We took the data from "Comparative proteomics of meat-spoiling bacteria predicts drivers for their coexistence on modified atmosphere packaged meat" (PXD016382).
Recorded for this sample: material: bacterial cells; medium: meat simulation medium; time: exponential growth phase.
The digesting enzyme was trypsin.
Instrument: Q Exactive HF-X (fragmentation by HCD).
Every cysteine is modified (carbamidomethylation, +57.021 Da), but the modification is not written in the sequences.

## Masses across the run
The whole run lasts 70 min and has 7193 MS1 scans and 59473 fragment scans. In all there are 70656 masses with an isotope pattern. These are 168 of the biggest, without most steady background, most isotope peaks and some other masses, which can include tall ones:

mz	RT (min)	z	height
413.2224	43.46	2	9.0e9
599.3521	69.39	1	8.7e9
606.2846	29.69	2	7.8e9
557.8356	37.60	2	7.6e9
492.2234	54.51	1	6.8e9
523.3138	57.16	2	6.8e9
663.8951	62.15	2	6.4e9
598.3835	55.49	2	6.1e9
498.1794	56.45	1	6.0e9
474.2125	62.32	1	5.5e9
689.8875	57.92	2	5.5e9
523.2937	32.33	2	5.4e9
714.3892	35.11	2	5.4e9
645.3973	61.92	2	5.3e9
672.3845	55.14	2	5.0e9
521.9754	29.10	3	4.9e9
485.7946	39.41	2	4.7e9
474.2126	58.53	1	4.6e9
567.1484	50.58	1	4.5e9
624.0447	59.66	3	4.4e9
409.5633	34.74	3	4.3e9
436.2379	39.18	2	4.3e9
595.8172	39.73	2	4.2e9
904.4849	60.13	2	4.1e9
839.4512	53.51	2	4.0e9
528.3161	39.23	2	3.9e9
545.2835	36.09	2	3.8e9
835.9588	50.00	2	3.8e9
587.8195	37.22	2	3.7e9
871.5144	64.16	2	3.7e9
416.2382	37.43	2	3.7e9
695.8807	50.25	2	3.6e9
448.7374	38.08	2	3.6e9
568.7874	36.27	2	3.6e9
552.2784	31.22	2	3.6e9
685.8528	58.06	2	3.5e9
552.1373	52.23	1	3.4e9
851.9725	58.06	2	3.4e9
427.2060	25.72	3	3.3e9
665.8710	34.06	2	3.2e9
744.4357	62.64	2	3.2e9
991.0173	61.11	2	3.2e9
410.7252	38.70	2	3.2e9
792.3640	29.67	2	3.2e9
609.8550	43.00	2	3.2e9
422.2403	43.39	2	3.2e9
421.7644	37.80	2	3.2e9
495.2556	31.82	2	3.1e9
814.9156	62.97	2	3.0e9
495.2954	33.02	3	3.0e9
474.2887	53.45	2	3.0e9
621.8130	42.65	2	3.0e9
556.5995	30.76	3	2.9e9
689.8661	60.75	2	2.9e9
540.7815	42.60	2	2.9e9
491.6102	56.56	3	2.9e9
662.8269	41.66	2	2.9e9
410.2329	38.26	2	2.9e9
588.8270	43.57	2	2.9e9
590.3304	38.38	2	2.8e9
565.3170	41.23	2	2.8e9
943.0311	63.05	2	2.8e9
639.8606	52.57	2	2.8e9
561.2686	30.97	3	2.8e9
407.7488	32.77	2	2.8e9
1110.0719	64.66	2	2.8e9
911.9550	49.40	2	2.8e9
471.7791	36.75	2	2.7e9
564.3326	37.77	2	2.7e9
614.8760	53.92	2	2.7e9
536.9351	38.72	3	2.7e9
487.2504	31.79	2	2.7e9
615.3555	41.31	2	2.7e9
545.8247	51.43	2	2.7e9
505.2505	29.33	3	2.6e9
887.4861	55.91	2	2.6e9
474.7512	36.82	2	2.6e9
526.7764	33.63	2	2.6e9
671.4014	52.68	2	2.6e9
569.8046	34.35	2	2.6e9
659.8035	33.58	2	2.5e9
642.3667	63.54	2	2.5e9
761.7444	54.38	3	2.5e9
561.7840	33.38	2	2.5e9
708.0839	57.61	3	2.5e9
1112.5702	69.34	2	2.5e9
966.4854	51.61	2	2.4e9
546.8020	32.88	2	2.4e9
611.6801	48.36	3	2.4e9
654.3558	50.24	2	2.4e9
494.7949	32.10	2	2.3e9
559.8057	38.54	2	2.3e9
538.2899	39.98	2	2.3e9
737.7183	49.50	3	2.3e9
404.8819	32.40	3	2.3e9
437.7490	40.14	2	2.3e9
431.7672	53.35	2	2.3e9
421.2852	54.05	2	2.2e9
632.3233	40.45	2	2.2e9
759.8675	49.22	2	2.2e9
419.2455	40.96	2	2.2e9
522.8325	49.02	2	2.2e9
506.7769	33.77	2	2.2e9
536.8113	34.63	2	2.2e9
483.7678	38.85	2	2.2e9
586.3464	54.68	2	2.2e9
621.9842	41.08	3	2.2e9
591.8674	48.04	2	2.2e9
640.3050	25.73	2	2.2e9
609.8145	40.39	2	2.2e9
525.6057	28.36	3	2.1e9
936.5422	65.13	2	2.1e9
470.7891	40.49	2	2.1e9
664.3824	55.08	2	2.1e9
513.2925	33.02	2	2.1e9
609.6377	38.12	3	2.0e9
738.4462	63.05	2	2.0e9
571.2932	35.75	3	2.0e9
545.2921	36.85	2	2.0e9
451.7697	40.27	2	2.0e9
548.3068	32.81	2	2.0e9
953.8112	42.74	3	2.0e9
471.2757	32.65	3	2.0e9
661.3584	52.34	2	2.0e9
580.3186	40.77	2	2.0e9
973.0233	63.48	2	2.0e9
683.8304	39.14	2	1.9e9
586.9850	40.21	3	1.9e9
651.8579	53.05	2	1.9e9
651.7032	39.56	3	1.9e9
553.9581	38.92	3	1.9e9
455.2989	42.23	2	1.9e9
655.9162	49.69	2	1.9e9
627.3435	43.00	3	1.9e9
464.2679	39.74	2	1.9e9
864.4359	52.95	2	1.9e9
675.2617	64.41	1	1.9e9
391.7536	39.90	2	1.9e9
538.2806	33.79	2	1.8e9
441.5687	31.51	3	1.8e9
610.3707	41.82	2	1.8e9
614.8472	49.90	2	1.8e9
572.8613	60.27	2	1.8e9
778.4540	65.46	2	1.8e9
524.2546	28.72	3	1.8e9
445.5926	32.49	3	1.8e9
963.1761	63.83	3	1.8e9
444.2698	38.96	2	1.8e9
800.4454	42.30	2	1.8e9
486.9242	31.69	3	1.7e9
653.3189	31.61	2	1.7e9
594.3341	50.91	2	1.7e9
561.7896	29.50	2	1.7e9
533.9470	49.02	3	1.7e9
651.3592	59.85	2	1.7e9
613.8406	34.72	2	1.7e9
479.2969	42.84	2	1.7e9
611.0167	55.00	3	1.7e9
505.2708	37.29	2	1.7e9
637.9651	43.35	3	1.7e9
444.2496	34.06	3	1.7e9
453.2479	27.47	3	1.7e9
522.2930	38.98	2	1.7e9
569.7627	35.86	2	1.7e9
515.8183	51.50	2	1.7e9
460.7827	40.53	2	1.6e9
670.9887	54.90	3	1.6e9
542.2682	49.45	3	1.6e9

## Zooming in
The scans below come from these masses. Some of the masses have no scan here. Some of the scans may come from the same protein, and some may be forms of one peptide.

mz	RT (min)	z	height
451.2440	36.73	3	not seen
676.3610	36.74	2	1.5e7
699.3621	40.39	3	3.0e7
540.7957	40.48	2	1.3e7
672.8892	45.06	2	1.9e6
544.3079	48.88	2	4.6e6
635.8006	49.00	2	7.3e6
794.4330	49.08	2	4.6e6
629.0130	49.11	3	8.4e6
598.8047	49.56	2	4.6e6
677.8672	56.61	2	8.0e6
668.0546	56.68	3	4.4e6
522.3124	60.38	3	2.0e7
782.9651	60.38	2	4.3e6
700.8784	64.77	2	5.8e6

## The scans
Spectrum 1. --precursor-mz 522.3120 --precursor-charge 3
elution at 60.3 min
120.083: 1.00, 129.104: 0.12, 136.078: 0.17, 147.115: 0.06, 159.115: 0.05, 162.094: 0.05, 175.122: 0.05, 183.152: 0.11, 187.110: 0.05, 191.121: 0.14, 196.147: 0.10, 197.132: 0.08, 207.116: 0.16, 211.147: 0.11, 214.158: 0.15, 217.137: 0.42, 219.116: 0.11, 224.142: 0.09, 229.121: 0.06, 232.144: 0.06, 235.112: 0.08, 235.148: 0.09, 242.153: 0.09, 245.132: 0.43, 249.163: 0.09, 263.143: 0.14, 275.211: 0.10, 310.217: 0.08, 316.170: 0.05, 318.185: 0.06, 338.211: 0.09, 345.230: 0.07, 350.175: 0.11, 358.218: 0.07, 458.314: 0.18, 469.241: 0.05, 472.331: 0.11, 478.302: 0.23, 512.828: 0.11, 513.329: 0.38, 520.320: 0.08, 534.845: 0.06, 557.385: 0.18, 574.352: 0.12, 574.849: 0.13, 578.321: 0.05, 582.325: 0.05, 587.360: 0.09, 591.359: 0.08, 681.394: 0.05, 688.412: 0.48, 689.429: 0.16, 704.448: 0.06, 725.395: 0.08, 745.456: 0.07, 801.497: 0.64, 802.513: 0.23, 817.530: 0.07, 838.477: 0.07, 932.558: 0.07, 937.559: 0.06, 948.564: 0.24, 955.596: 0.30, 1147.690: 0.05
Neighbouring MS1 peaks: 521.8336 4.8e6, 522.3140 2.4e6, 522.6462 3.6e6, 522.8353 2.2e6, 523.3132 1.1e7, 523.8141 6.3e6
What each peak is:
120.083 immonium F
955.596 y8+
478.302 y8++
136.078 immonium Y
207.116 a2+
129.104 y1-H2O+
350.175 int SVY
275.211 y2+
235.112 b2+
745.456 y6+
147.115 y1+
534.845 y9++
681.394 int PLEELV
582.325 int PLEEL
316.170 b3-H2O+
Match: FSVYLPLEELVKK, 99%
From: DUF2140 domain-containing protein (CKN69_10275, A0A2R8A0A2)
Likely co-fragmented peptide: PFITDILAR (2+), giving y1+ 175.122, b2+ 245.132, b3+ 358.218, y4+ 472.331, y5+ 587.360, y6+ 688.412, y7+ 801.497, y8+ 948.564

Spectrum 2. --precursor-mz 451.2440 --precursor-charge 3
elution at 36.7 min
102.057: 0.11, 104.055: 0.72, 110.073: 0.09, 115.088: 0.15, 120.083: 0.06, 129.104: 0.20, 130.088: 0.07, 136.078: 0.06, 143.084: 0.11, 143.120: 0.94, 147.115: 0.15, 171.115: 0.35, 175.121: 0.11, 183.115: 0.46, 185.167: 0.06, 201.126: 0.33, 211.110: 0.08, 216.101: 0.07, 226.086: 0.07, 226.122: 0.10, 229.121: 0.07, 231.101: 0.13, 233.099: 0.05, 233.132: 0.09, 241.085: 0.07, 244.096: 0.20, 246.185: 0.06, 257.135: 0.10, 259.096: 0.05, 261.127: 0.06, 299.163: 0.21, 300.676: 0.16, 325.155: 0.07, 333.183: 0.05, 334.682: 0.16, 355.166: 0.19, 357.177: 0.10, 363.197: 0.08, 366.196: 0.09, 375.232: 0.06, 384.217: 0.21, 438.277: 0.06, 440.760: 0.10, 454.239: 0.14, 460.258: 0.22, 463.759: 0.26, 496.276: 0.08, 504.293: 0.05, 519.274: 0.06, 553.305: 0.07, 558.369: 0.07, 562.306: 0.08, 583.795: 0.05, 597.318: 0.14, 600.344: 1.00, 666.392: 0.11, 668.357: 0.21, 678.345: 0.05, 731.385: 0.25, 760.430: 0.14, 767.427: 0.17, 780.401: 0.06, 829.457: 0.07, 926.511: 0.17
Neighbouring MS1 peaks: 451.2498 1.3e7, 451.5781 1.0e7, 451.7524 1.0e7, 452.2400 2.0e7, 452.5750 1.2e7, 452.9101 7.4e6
What each peak is:
201.126 a2+
460.258 y4+
668.357 y6+
299.163 y5++
384.217 y7++
767.427 y7+
334.682 y6++
597.318 y5+
102.057 a1+
175.121 y1+
440.760 y8++
110.073 immonium H
496.276 y9-H2O++
211.110 b2-H2O+
562.306 y10++
229.121 b2+
325.155 b3-H2O+
Match: EVNEIVAHGIDR, 99%
From: DUF2140 domain-containing protein (CKN69_10275, A0A2R8A0A2)
Likely co-fragmented peptide: AVEEPYLDKYK (3+), giving y1+ 147.115, b2+ 171.115, y3+ 438.277, y4+ 553.305, y5+ 666.392, y6+ 829.457, y7+ 926.511

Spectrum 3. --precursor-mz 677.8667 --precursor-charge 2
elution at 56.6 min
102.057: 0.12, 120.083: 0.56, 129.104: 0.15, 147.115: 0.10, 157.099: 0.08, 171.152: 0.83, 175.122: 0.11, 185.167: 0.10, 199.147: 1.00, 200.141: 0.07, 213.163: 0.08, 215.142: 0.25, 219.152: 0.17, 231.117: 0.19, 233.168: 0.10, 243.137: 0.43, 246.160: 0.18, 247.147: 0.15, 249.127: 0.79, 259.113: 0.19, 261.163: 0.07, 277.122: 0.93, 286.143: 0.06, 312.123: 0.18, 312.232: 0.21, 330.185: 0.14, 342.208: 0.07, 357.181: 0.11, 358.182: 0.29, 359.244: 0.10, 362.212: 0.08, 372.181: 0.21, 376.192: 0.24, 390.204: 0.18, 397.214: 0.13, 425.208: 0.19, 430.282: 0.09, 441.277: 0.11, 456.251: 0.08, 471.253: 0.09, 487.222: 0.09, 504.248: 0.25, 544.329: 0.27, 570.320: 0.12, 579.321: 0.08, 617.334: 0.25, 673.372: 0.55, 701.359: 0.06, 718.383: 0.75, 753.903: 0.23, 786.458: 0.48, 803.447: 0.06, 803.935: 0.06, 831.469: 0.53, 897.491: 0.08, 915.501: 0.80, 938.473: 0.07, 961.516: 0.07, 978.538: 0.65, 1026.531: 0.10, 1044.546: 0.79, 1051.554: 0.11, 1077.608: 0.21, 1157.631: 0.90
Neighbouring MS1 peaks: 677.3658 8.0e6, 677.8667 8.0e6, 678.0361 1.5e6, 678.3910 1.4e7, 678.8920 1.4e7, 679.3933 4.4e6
What each peak is:
277.122 b2+
249.127 a2+
718.383 y6+
978.538 y8+
120.083 immonium F
831.469 y7+
358.182 b3-H2O+
617.334 y5+
504.248 y4+
376.192 b3+
1077.608 y9+
259.113 b2-H2O+
390.204 y3+
129.104 y1-H2O+
102.057 a1+
147.115 y1+
487.222 y4-NH3+
362.212 int FLT
961.516 y8-NH3+
701.359 y6-NH3+
Match: EFVFLTLNNEK isolated at M+1, 99%
From: HD domain-containing protein (CKN69_10995, A0A5F0MS25)

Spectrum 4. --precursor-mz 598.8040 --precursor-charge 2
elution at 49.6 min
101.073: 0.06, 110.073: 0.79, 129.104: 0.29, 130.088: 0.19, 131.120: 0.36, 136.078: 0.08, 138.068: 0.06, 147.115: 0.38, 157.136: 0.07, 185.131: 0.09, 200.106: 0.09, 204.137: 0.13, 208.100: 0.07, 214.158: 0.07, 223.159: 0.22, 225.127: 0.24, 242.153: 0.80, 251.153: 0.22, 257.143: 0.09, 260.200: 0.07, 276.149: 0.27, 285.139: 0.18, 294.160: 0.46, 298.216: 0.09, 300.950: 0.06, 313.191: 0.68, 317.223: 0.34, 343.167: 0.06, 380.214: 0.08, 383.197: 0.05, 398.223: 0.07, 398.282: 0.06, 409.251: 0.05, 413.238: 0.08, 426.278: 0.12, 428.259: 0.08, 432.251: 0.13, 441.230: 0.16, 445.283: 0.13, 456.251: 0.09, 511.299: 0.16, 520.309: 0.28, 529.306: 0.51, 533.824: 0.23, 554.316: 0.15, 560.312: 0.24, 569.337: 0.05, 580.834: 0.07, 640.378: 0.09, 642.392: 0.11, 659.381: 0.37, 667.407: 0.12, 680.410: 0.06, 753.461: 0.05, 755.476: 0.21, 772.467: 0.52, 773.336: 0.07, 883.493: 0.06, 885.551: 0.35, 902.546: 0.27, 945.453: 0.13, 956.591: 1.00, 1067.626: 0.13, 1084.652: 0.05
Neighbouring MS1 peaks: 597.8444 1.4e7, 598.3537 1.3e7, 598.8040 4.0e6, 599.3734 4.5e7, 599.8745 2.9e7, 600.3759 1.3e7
What each peak is:
110.073 immonium H
147.115 y1+
129.104 y1-H2O+
223.159 a2+
251.153 b2+
130.088 y1-NH3+
945.453 y7+
136.078 immonium Y
380.214 b3-H2O+
773.336 b6+
260.200 y2+
398.223 b3+
Match: HLFMEDYLK isolated at M+1, 75% or something else, 25%
From: HD domain-containing protein (CKN69_10995, A0A5F0MS25), if the peptide is right

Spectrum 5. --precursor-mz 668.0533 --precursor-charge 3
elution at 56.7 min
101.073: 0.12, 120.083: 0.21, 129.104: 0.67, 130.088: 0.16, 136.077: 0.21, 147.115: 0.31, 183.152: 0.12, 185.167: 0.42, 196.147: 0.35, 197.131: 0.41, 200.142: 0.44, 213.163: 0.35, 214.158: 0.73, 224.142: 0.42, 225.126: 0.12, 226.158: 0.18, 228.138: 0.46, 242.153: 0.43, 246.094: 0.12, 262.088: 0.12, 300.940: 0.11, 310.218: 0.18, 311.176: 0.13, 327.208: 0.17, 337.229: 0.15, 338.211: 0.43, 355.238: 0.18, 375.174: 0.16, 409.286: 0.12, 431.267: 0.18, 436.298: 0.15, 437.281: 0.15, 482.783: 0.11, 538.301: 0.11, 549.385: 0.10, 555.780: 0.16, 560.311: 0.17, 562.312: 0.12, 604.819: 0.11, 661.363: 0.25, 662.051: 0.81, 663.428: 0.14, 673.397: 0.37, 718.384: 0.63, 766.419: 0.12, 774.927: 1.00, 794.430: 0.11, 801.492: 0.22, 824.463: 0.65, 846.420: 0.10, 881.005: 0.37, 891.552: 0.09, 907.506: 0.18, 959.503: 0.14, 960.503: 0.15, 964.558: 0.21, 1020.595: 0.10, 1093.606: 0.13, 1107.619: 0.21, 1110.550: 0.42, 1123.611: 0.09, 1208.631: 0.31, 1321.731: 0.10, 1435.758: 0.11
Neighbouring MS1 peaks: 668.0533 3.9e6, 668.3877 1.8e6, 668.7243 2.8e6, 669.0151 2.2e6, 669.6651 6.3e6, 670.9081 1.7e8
What each peak is:
774.927 y13++
662.051 prec-H2O+++
214.158 a2+
129.104 y1-H2O+
824.463 y14++
718.384 y12++
228.138 int LN
200.142 int LN-CO
242.153 b2+
338.211 b3-NH3+
185.167 int IV-CO
224.142 b2-H2O+
881.005 y15++
673.397 y6+
213.163 int IV
147.115 y1+
1208.631 y10+
661.363 y11++
801.492 y7+
964.558 y8+
136.077 immonium Y
355.238 b3+
431.267 y4+
560.311 y5+
327.208 int VLN
130.088 y1-NH3+
337.229 b3-H2O+
436.298 b4-H2O+
437.281 b4-NH3+
663.428 b6-H2O+
1093.606 y9+
225.126 b2-NH3+
101.073 a1+
766.419 y13-NH3++
482.783 y8++
604.819 y10++
1435.758 y12+
538.301 y9-H2O++
549.385 b5-H2O+
1020.595 b9-H2O+
Match: QLIVLNLDEYKLENGLK, 99%
From: DUF2140 domain-containing protein (CKN69_10275, A0A2R8A0A2)

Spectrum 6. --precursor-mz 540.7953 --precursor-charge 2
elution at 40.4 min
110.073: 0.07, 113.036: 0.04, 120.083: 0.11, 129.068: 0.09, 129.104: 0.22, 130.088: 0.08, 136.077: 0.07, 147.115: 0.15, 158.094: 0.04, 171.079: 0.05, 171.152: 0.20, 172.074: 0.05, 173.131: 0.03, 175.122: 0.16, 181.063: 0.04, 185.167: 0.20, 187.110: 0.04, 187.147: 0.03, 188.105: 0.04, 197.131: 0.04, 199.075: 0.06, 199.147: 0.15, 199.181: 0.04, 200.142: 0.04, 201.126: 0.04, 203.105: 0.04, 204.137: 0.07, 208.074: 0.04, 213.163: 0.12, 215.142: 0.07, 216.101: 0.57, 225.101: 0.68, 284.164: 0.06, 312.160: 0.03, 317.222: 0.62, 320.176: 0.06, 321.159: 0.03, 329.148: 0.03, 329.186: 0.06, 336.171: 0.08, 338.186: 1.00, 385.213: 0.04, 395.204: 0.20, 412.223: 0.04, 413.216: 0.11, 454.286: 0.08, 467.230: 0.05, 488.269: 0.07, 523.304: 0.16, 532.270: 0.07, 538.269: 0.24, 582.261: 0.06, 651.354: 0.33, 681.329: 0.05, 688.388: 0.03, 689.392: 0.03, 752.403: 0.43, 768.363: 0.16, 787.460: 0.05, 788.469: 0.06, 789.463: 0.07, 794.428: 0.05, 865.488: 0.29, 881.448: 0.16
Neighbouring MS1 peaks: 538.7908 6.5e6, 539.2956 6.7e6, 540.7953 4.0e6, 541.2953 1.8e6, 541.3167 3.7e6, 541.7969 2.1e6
What each peak is:
338.186 y2+
216.101 b2+
752.403 y6+
651.354 y5+
865.488 y7+
538.269 y4+
175.122 y1+
215.142 int LT
136.077 immonium Y
329.186 b3+
320.176 y2-H2O+
199.075 b2-NH3+
467.230 y3+
412.223 b4-H2O+
197.131 int LT-H2O
158.094 y1-NH3+
188.105 a2+
321.159 y2-NH3+
312.160 b3-NH3+
187.147 int LT-CO
Match: TNLTLAEYR, 99%
From: HD domain-containing protein (CKN69_10995, A0A5F0MS25)

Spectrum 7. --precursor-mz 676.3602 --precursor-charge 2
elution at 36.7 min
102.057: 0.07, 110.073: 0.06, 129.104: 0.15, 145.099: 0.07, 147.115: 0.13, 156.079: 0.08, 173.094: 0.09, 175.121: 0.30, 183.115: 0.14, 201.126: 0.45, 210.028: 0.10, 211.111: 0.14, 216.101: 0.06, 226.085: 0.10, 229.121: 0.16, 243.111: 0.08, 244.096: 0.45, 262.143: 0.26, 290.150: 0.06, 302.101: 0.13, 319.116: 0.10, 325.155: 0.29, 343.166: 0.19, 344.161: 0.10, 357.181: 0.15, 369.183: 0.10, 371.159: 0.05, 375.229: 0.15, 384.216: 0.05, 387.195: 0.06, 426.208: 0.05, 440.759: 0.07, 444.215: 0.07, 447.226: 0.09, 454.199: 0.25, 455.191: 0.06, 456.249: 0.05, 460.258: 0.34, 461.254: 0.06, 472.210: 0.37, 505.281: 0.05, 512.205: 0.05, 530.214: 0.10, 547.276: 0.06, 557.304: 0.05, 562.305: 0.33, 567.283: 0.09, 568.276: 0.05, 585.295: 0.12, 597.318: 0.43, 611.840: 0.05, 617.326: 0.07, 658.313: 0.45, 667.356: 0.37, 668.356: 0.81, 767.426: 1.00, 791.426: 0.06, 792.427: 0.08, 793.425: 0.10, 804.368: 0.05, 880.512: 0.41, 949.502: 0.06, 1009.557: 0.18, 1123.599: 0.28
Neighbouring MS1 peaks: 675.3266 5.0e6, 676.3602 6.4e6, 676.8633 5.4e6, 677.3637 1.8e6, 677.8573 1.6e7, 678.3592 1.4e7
The same neutral mass as scan 2, at another charge and at about the same time. Shared peaks include that scan's y1+, y4+, y5+, y6+, y7+, y7++, y8++ and y10++.
What each peak is:
767.426 y7+
668.356 y6+
201.126 a2+
244.096 int NE
597.318 y5+
880.512 y8+
667.356 prec-H2O++
472.210 b4+
460.258 y4+
562.305 y10++
175.121 y1+
325.155 b3-H2O+
1123.599 y10+
454.199 b4-H2O+
343.166 b3+
1009.557 y9+
229.121 b2+
357.181 int NEI
211.111 b2-H2O+
585.295 b5+
226.085 int NE-H2O
567.283 b5-H2O+
440.759 y8++
444.215 a4+
102.057 a1+
216.101 int NE-CO
290.150 y2+
110.073 immonium H
384.216 y7++
611.840 y11++
456.249 int VNEI
557.304 a5+
505.281 y9++
Match: EVNEIVAHGIDR, 99%
From: DUF2140 domain-containing protein (CKN69_10275, A0A2R8A0A2)

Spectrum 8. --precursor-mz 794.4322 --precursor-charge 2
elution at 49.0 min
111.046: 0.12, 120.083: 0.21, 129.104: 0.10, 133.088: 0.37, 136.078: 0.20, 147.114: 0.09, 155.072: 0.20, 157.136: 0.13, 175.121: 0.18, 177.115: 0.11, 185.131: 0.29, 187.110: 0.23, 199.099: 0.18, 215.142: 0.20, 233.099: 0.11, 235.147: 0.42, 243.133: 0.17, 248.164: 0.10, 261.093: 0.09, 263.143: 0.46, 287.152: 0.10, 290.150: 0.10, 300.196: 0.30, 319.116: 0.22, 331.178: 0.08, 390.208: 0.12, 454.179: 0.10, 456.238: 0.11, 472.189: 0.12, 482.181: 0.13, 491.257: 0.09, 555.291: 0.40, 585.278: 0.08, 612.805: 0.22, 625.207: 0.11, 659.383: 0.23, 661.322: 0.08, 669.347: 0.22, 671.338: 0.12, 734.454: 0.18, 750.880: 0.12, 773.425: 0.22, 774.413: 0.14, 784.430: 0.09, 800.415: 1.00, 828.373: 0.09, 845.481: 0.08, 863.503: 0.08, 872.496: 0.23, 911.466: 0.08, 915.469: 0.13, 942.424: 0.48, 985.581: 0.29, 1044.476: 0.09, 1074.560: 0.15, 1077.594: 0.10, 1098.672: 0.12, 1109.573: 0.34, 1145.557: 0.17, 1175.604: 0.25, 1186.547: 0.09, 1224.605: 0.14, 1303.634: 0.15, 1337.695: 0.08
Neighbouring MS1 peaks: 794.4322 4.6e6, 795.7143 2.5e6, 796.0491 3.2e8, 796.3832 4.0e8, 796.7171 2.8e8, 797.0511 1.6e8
What each peak is:
985.581 y9+
659.383 y6+
872.496 y8+
773.425 y7+
1224.605 b12-NH3+
472.189 b5-H2O+
1098.672 y10+
233.099 a2+
129.104 y1-H2O+
261.093 b2+
147.114 y1+
911.466 b9-H2O+
585.278 b6-H2O+
1337.695 b13-NH3+
Match: EMAGTILVNPNTISK, 98%
From: GntR family transcriptional regulator (MX635_09965, A0AAW8RGF4)

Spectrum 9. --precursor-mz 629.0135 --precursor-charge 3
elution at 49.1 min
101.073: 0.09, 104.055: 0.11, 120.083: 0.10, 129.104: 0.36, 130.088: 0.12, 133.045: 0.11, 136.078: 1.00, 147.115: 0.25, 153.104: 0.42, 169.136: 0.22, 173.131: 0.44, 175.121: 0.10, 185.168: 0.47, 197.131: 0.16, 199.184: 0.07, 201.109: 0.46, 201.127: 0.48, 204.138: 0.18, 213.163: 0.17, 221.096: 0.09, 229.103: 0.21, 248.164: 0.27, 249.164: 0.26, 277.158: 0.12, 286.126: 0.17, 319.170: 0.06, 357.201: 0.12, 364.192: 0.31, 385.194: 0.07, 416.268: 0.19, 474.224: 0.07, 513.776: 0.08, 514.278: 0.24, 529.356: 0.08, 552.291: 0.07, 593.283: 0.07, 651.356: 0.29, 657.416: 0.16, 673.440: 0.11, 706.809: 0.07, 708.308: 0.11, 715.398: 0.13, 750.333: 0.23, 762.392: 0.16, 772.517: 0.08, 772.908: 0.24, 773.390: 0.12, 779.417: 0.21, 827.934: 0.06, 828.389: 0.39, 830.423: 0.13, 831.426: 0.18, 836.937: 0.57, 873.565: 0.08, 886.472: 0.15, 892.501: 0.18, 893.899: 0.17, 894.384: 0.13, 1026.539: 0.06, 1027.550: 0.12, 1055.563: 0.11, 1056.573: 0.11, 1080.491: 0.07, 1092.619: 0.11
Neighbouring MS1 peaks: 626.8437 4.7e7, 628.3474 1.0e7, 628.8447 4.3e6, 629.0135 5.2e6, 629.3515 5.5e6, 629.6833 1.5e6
What each peak is:
836.937 y16++
185.168 a2+
772.908 y15++
416.268 y4+
213.163 b2+
657.416 y7+
886.472 y17++
715.398 y14++
104.055 immonium M
175.121 y1+
101.073 immonium Q
513.776 b9++
529.356 y5+
1026.539 b9+
827.934 y16-H2O++
Match: IVQDADRLDAMGAIGIAR, 90%
From: HD domain-containing protein (CKN69_10995, A0A5F0MS25)

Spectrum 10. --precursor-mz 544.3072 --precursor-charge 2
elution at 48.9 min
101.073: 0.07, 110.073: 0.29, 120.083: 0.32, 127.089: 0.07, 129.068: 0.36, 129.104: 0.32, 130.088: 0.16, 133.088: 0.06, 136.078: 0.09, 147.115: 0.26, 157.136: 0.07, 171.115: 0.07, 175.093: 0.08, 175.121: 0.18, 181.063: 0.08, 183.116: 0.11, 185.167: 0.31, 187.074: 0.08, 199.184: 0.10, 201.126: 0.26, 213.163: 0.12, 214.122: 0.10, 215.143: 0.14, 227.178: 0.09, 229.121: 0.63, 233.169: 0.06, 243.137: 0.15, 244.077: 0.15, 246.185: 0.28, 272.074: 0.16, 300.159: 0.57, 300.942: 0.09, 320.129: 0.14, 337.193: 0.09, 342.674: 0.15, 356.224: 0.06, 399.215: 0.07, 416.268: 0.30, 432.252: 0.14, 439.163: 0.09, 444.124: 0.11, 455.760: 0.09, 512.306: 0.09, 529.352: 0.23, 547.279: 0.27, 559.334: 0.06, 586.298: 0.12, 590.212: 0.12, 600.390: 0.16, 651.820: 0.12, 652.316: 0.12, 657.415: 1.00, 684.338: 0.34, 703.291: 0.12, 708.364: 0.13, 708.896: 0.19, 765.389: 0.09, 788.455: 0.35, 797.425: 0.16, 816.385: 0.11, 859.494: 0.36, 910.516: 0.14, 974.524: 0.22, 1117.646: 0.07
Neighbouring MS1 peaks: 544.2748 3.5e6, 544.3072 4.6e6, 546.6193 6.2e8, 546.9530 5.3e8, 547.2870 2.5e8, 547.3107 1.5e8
Compared with scan 9, the neutral mass is about 797.42 Da lighter. Shared peaks include that scan's y1+, y4+, y5+ and y7+. Shifted by that mass: that scan's b9+ to 229.121 (b2+ here).
What each peak is:
657.415 y7+
229.121 b2+
300.159 b3+
859.494 y9+
788.455 y8+
416.268 y4+
201.126 a2+
529.352 y5+
974.524 y10+
175.121 y1+
600.390 y6+
Match: LDAMGAIGIAR, 99%
From: HD domain-containing protein (CKN69_10995, A0A5F0MS25)

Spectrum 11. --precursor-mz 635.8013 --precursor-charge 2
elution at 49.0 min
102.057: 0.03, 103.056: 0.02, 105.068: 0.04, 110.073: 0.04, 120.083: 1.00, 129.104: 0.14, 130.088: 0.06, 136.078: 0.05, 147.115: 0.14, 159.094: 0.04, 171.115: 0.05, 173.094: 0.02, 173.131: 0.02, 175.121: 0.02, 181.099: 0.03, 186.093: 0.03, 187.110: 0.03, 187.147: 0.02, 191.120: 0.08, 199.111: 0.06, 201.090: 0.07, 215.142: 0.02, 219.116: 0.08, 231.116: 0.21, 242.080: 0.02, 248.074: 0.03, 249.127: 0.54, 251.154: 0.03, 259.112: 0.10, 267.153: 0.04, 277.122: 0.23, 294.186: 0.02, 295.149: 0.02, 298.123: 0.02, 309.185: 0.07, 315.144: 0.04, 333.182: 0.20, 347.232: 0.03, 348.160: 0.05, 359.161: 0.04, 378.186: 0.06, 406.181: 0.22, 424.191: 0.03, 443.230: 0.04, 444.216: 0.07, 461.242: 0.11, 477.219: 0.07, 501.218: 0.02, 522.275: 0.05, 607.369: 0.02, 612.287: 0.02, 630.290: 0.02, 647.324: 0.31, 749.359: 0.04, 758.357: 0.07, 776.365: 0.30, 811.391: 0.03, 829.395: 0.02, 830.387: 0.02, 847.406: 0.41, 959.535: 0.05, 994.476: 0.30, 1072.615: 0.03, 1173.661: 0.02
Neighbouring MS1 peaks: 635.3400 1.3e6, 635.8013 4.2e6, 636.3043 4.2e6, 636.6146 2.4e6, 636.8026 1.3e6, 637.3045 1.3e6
What each peak is:
120.083 immonium F
249.127 a2+
847.406 y7+
647.324 y5+
776.365 y6+
994.476 y8+
277.122 b2+
406.181 b3-H2O+
333.182 y3+
129.104 y1-H2O+
147.115 y1+
461.242 y4+
259.112 b2-H2O+
219.116 int FA
191.120 int FA-CO
444.216 y4-NH3+
758.357 y6-H2O+
201.090 int AE
477.219 b4-H2O+
130.088 y1-NH3+
348.160 int FAE
159.094 immonium W
267.153 int FF-CO
443.230 y4-H2O+
102.057 a1+
424.191 b3+
829.395 y7-H2O+
501.218 int EWQG
173.094 int AE-CO
295.149 int FF
Match: EFFAEWQGEK, 99%
From: HD domain-containing protein (CKN69_10995, A0A5F0MS25)

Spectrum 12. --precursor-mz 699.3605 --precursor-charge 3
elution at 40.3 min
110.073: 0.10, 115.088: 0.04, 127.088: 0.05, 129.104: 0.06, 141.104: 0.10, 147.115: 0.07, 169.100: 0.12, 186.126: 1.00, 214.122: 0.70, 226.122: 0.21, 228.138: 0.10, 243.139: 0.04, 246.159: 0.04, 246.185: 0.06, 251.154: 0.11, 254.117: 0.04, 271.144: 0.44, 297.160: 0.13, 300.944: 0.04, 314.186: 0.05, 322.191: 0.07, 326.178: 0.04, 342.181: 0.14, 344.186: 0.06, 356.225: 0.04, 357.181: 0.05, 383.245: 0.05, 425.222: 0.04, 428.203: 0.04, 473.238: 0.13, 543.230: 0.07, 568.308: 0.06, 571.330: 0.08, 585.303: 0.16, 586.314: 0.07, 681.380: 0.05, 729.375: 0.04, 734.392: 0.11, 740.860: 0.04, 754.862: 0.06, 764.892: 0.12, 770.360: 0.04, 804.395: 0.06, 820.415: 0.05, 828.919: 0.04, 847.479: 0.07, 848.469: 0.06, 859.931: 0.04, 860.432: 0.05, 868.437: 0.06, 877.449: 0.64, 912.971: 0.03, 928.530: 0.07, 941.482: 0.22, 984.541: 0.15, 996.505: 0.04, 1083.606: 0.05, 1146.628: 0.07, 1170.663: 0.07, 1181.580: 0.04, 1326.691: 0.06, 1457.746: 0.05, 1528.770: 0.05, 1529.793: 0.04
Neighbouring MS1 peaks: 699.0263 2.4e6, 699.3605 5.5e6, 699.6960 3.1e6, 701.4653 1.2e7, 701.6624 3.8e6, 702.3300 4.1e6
What each peak is: none
Match: none found

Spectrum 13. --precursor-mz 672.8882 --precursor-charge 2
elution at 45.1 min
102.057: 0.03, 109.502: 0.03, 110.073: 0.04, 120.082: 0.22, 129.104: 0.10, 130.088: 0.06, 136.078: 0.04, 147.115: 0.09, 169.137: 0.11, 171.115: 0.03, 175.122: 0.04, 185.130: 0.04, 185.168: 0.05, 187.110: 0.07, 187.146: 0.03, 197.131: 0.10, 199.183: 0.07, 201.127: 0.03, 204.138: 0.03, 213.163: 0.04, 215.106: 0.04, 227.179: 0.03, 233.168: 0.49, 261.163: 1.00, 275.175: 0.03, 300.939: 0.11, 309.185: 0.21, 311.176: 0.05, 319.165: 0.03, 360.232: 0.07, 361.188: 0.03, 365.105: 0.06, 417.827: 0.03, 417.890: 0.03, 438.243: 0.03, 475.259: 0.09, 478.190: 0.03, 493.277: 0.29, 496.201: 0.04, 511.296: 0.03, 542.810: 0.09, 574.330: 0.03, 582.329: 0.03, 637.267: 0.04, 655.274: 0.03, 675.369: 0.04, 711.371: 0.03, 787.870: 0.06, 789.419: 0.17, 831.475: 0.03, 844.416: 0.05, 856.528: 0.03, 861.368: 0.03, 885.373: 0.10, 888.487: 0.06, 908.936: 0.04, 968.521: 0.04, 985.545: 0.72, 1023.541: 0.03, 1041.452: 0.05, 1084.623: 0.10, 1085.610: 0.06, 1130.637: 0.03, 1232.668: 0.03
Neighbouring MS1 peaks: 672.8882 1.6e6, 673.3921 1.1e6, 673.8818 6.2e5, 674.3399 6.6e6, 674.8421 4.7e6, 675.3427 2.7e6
What each peak is:
261.163 b2+
985.545 y9+
233.168 a2+
493.277 y9++
120.082 immonium F
789.419 y7+
169.137 int VP-CO
129.104 y1-H2O+
1084.623 y10+
197.131 int VP
147.115 y1+
475.259 y4+
542.810 y10++
360.232 b3+
130.088 y1-NH3+
888.487 y8+
311.176 int PVN
675.369 y6+
968.521 y9-NH3+
511.296 int PVNTV
102.057 immonium E
574.330 y5+
275.175 y2+
201.127 int TV
171.115 int VA
582.329 int PVNTVA
Match: IFVPVNTVAEQK, 99%
From: DUF2140 domain-containing protein (CKN69_10275, A0A2R8A0A2)

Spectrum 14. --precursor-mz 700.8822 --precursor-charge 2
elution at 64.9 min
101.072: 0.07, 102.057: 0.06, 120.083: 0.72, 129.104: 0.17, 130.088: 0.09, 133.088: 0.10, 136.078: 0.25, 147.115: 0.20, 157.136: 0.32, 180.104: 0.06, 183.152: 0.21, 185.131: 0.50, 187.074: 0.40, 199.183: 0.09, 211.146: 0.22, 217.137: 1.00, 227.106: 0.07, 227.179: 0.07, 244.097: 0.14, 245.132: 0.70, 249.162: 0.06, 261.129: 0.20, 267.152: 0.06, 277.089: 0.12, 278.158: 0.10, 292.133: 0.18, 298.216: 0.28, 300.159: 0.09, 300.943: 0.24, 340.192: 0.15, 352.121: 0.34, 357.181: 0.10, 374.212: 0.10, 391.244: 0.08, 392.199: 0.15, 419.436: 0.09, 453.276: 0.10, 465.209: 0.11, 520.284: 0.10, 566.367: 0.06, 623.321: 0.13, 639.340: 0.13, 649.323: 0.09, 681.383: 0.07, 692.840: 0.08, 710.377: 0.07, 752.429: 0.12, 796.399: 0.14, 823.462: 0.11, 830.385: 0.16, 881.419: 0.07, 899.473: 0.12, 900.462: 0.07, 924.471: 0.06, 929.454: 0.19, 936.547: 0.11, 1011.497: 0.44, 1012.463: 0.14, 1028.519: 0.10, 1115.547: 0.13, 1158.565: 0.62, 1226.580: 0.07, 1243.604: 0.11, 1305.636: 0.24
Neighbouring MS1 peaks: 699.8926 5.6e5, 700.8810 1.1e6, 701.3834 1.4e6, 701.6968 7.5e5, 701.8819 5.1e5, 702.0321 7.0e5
What each peak is:
185.131 b2+
187.074 y2-H2O+
352.121 y3+
157.136 a2+
298.216 b3+
899.473 y8-H2O+
936.547 b9+
823.462 b8+
465.209 y4+
710.377 b7+
102.057 immonium E
Match: ALLADPELLLM(ox)EG, 99%
From: Dihydrolipoamide acetyltransferase component of pyruvate dehydrogenase complex (CKN69_11240, A0A7Z8G3R1)

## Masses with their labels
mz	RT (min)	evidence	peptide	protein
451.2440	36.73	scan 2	EVNEIVAHGIDR	DUF2140 domain-containing protein (A0A2R8A0A2)
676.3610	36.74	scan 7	EVNEIVAHGIDR	DUF2140 domain-containing protein (A0A2R8A0A2)
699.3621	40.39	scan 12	not assigned	-
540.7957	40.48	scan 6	TNLTLAEYR	HD domain-containing protein (A0A5F0MS25)
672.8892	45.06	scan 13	IFVPVNTVAEQK	DUF2140 domain-containing protein (A0A2R8A0A2)
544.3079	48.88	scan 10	LDAMGAIGIAR	HD domain-containing protein (A0A5F0MS25)
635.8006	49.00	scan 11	EFFAEWQGEK	HD domain-containing protein (A0A5F0MS25)
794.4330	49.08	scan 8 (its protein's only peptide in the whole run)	EMAGTILVNPNTISK	GntR family transcriptional regulator (A0AAW8RGF4) (rests on one peptide)
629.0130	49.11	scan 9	IVQDADRLDAMGAIGIAR	HD domain-containing protein (A0A5F0MS25)
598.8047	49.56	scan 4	HLFMEDYLK isolated at M+1 (uncertain)	HD domain-containing protein (A0A5F0MS25), if the peptide is right
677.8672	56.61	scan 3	EFVFLTLNNEK isolated at M+1	HD domain-containing protein (A0A5F0MS25)
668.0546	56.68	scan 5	QLIVLNLDEYKLENGLK	DUF2140 domain-containing protein (A0A2R8A0A2)
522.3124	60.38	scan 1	FSVYLPLEELVKK	DUF2140 domain-containing protein (A0A2R8A0A2)
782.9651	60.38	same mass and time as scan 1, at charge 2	FSVYLPLEELVKK	DUF2140 domain-containing protein (A0A2R8A0A2)
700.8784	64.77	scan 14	ALLADPELLLM(ox)EG	Dihydrolipoamide acetyltransferase component of pyruvate dehydrogenase complex (A0A7Z8G3R1)

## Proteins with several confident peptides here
- Scans 1, 2, 5, 7 and 13: 4 peptides of DUF2140 domain-containing protein (CKN69_10275, A0A2R8A0A2). These scans cover residues 40-51, 69-80, 166-182 and 197-209 of its 209 residues.
- Scans 3, 6, 9, 10 and 11: 5 peptides of HD domain-containing protein (CKN69_10995, A0A5F0MS25). These scans cover residues 14-24, 122-139, 160-168 and 211-220 of its 220 residues. Scan 4 may belong here too.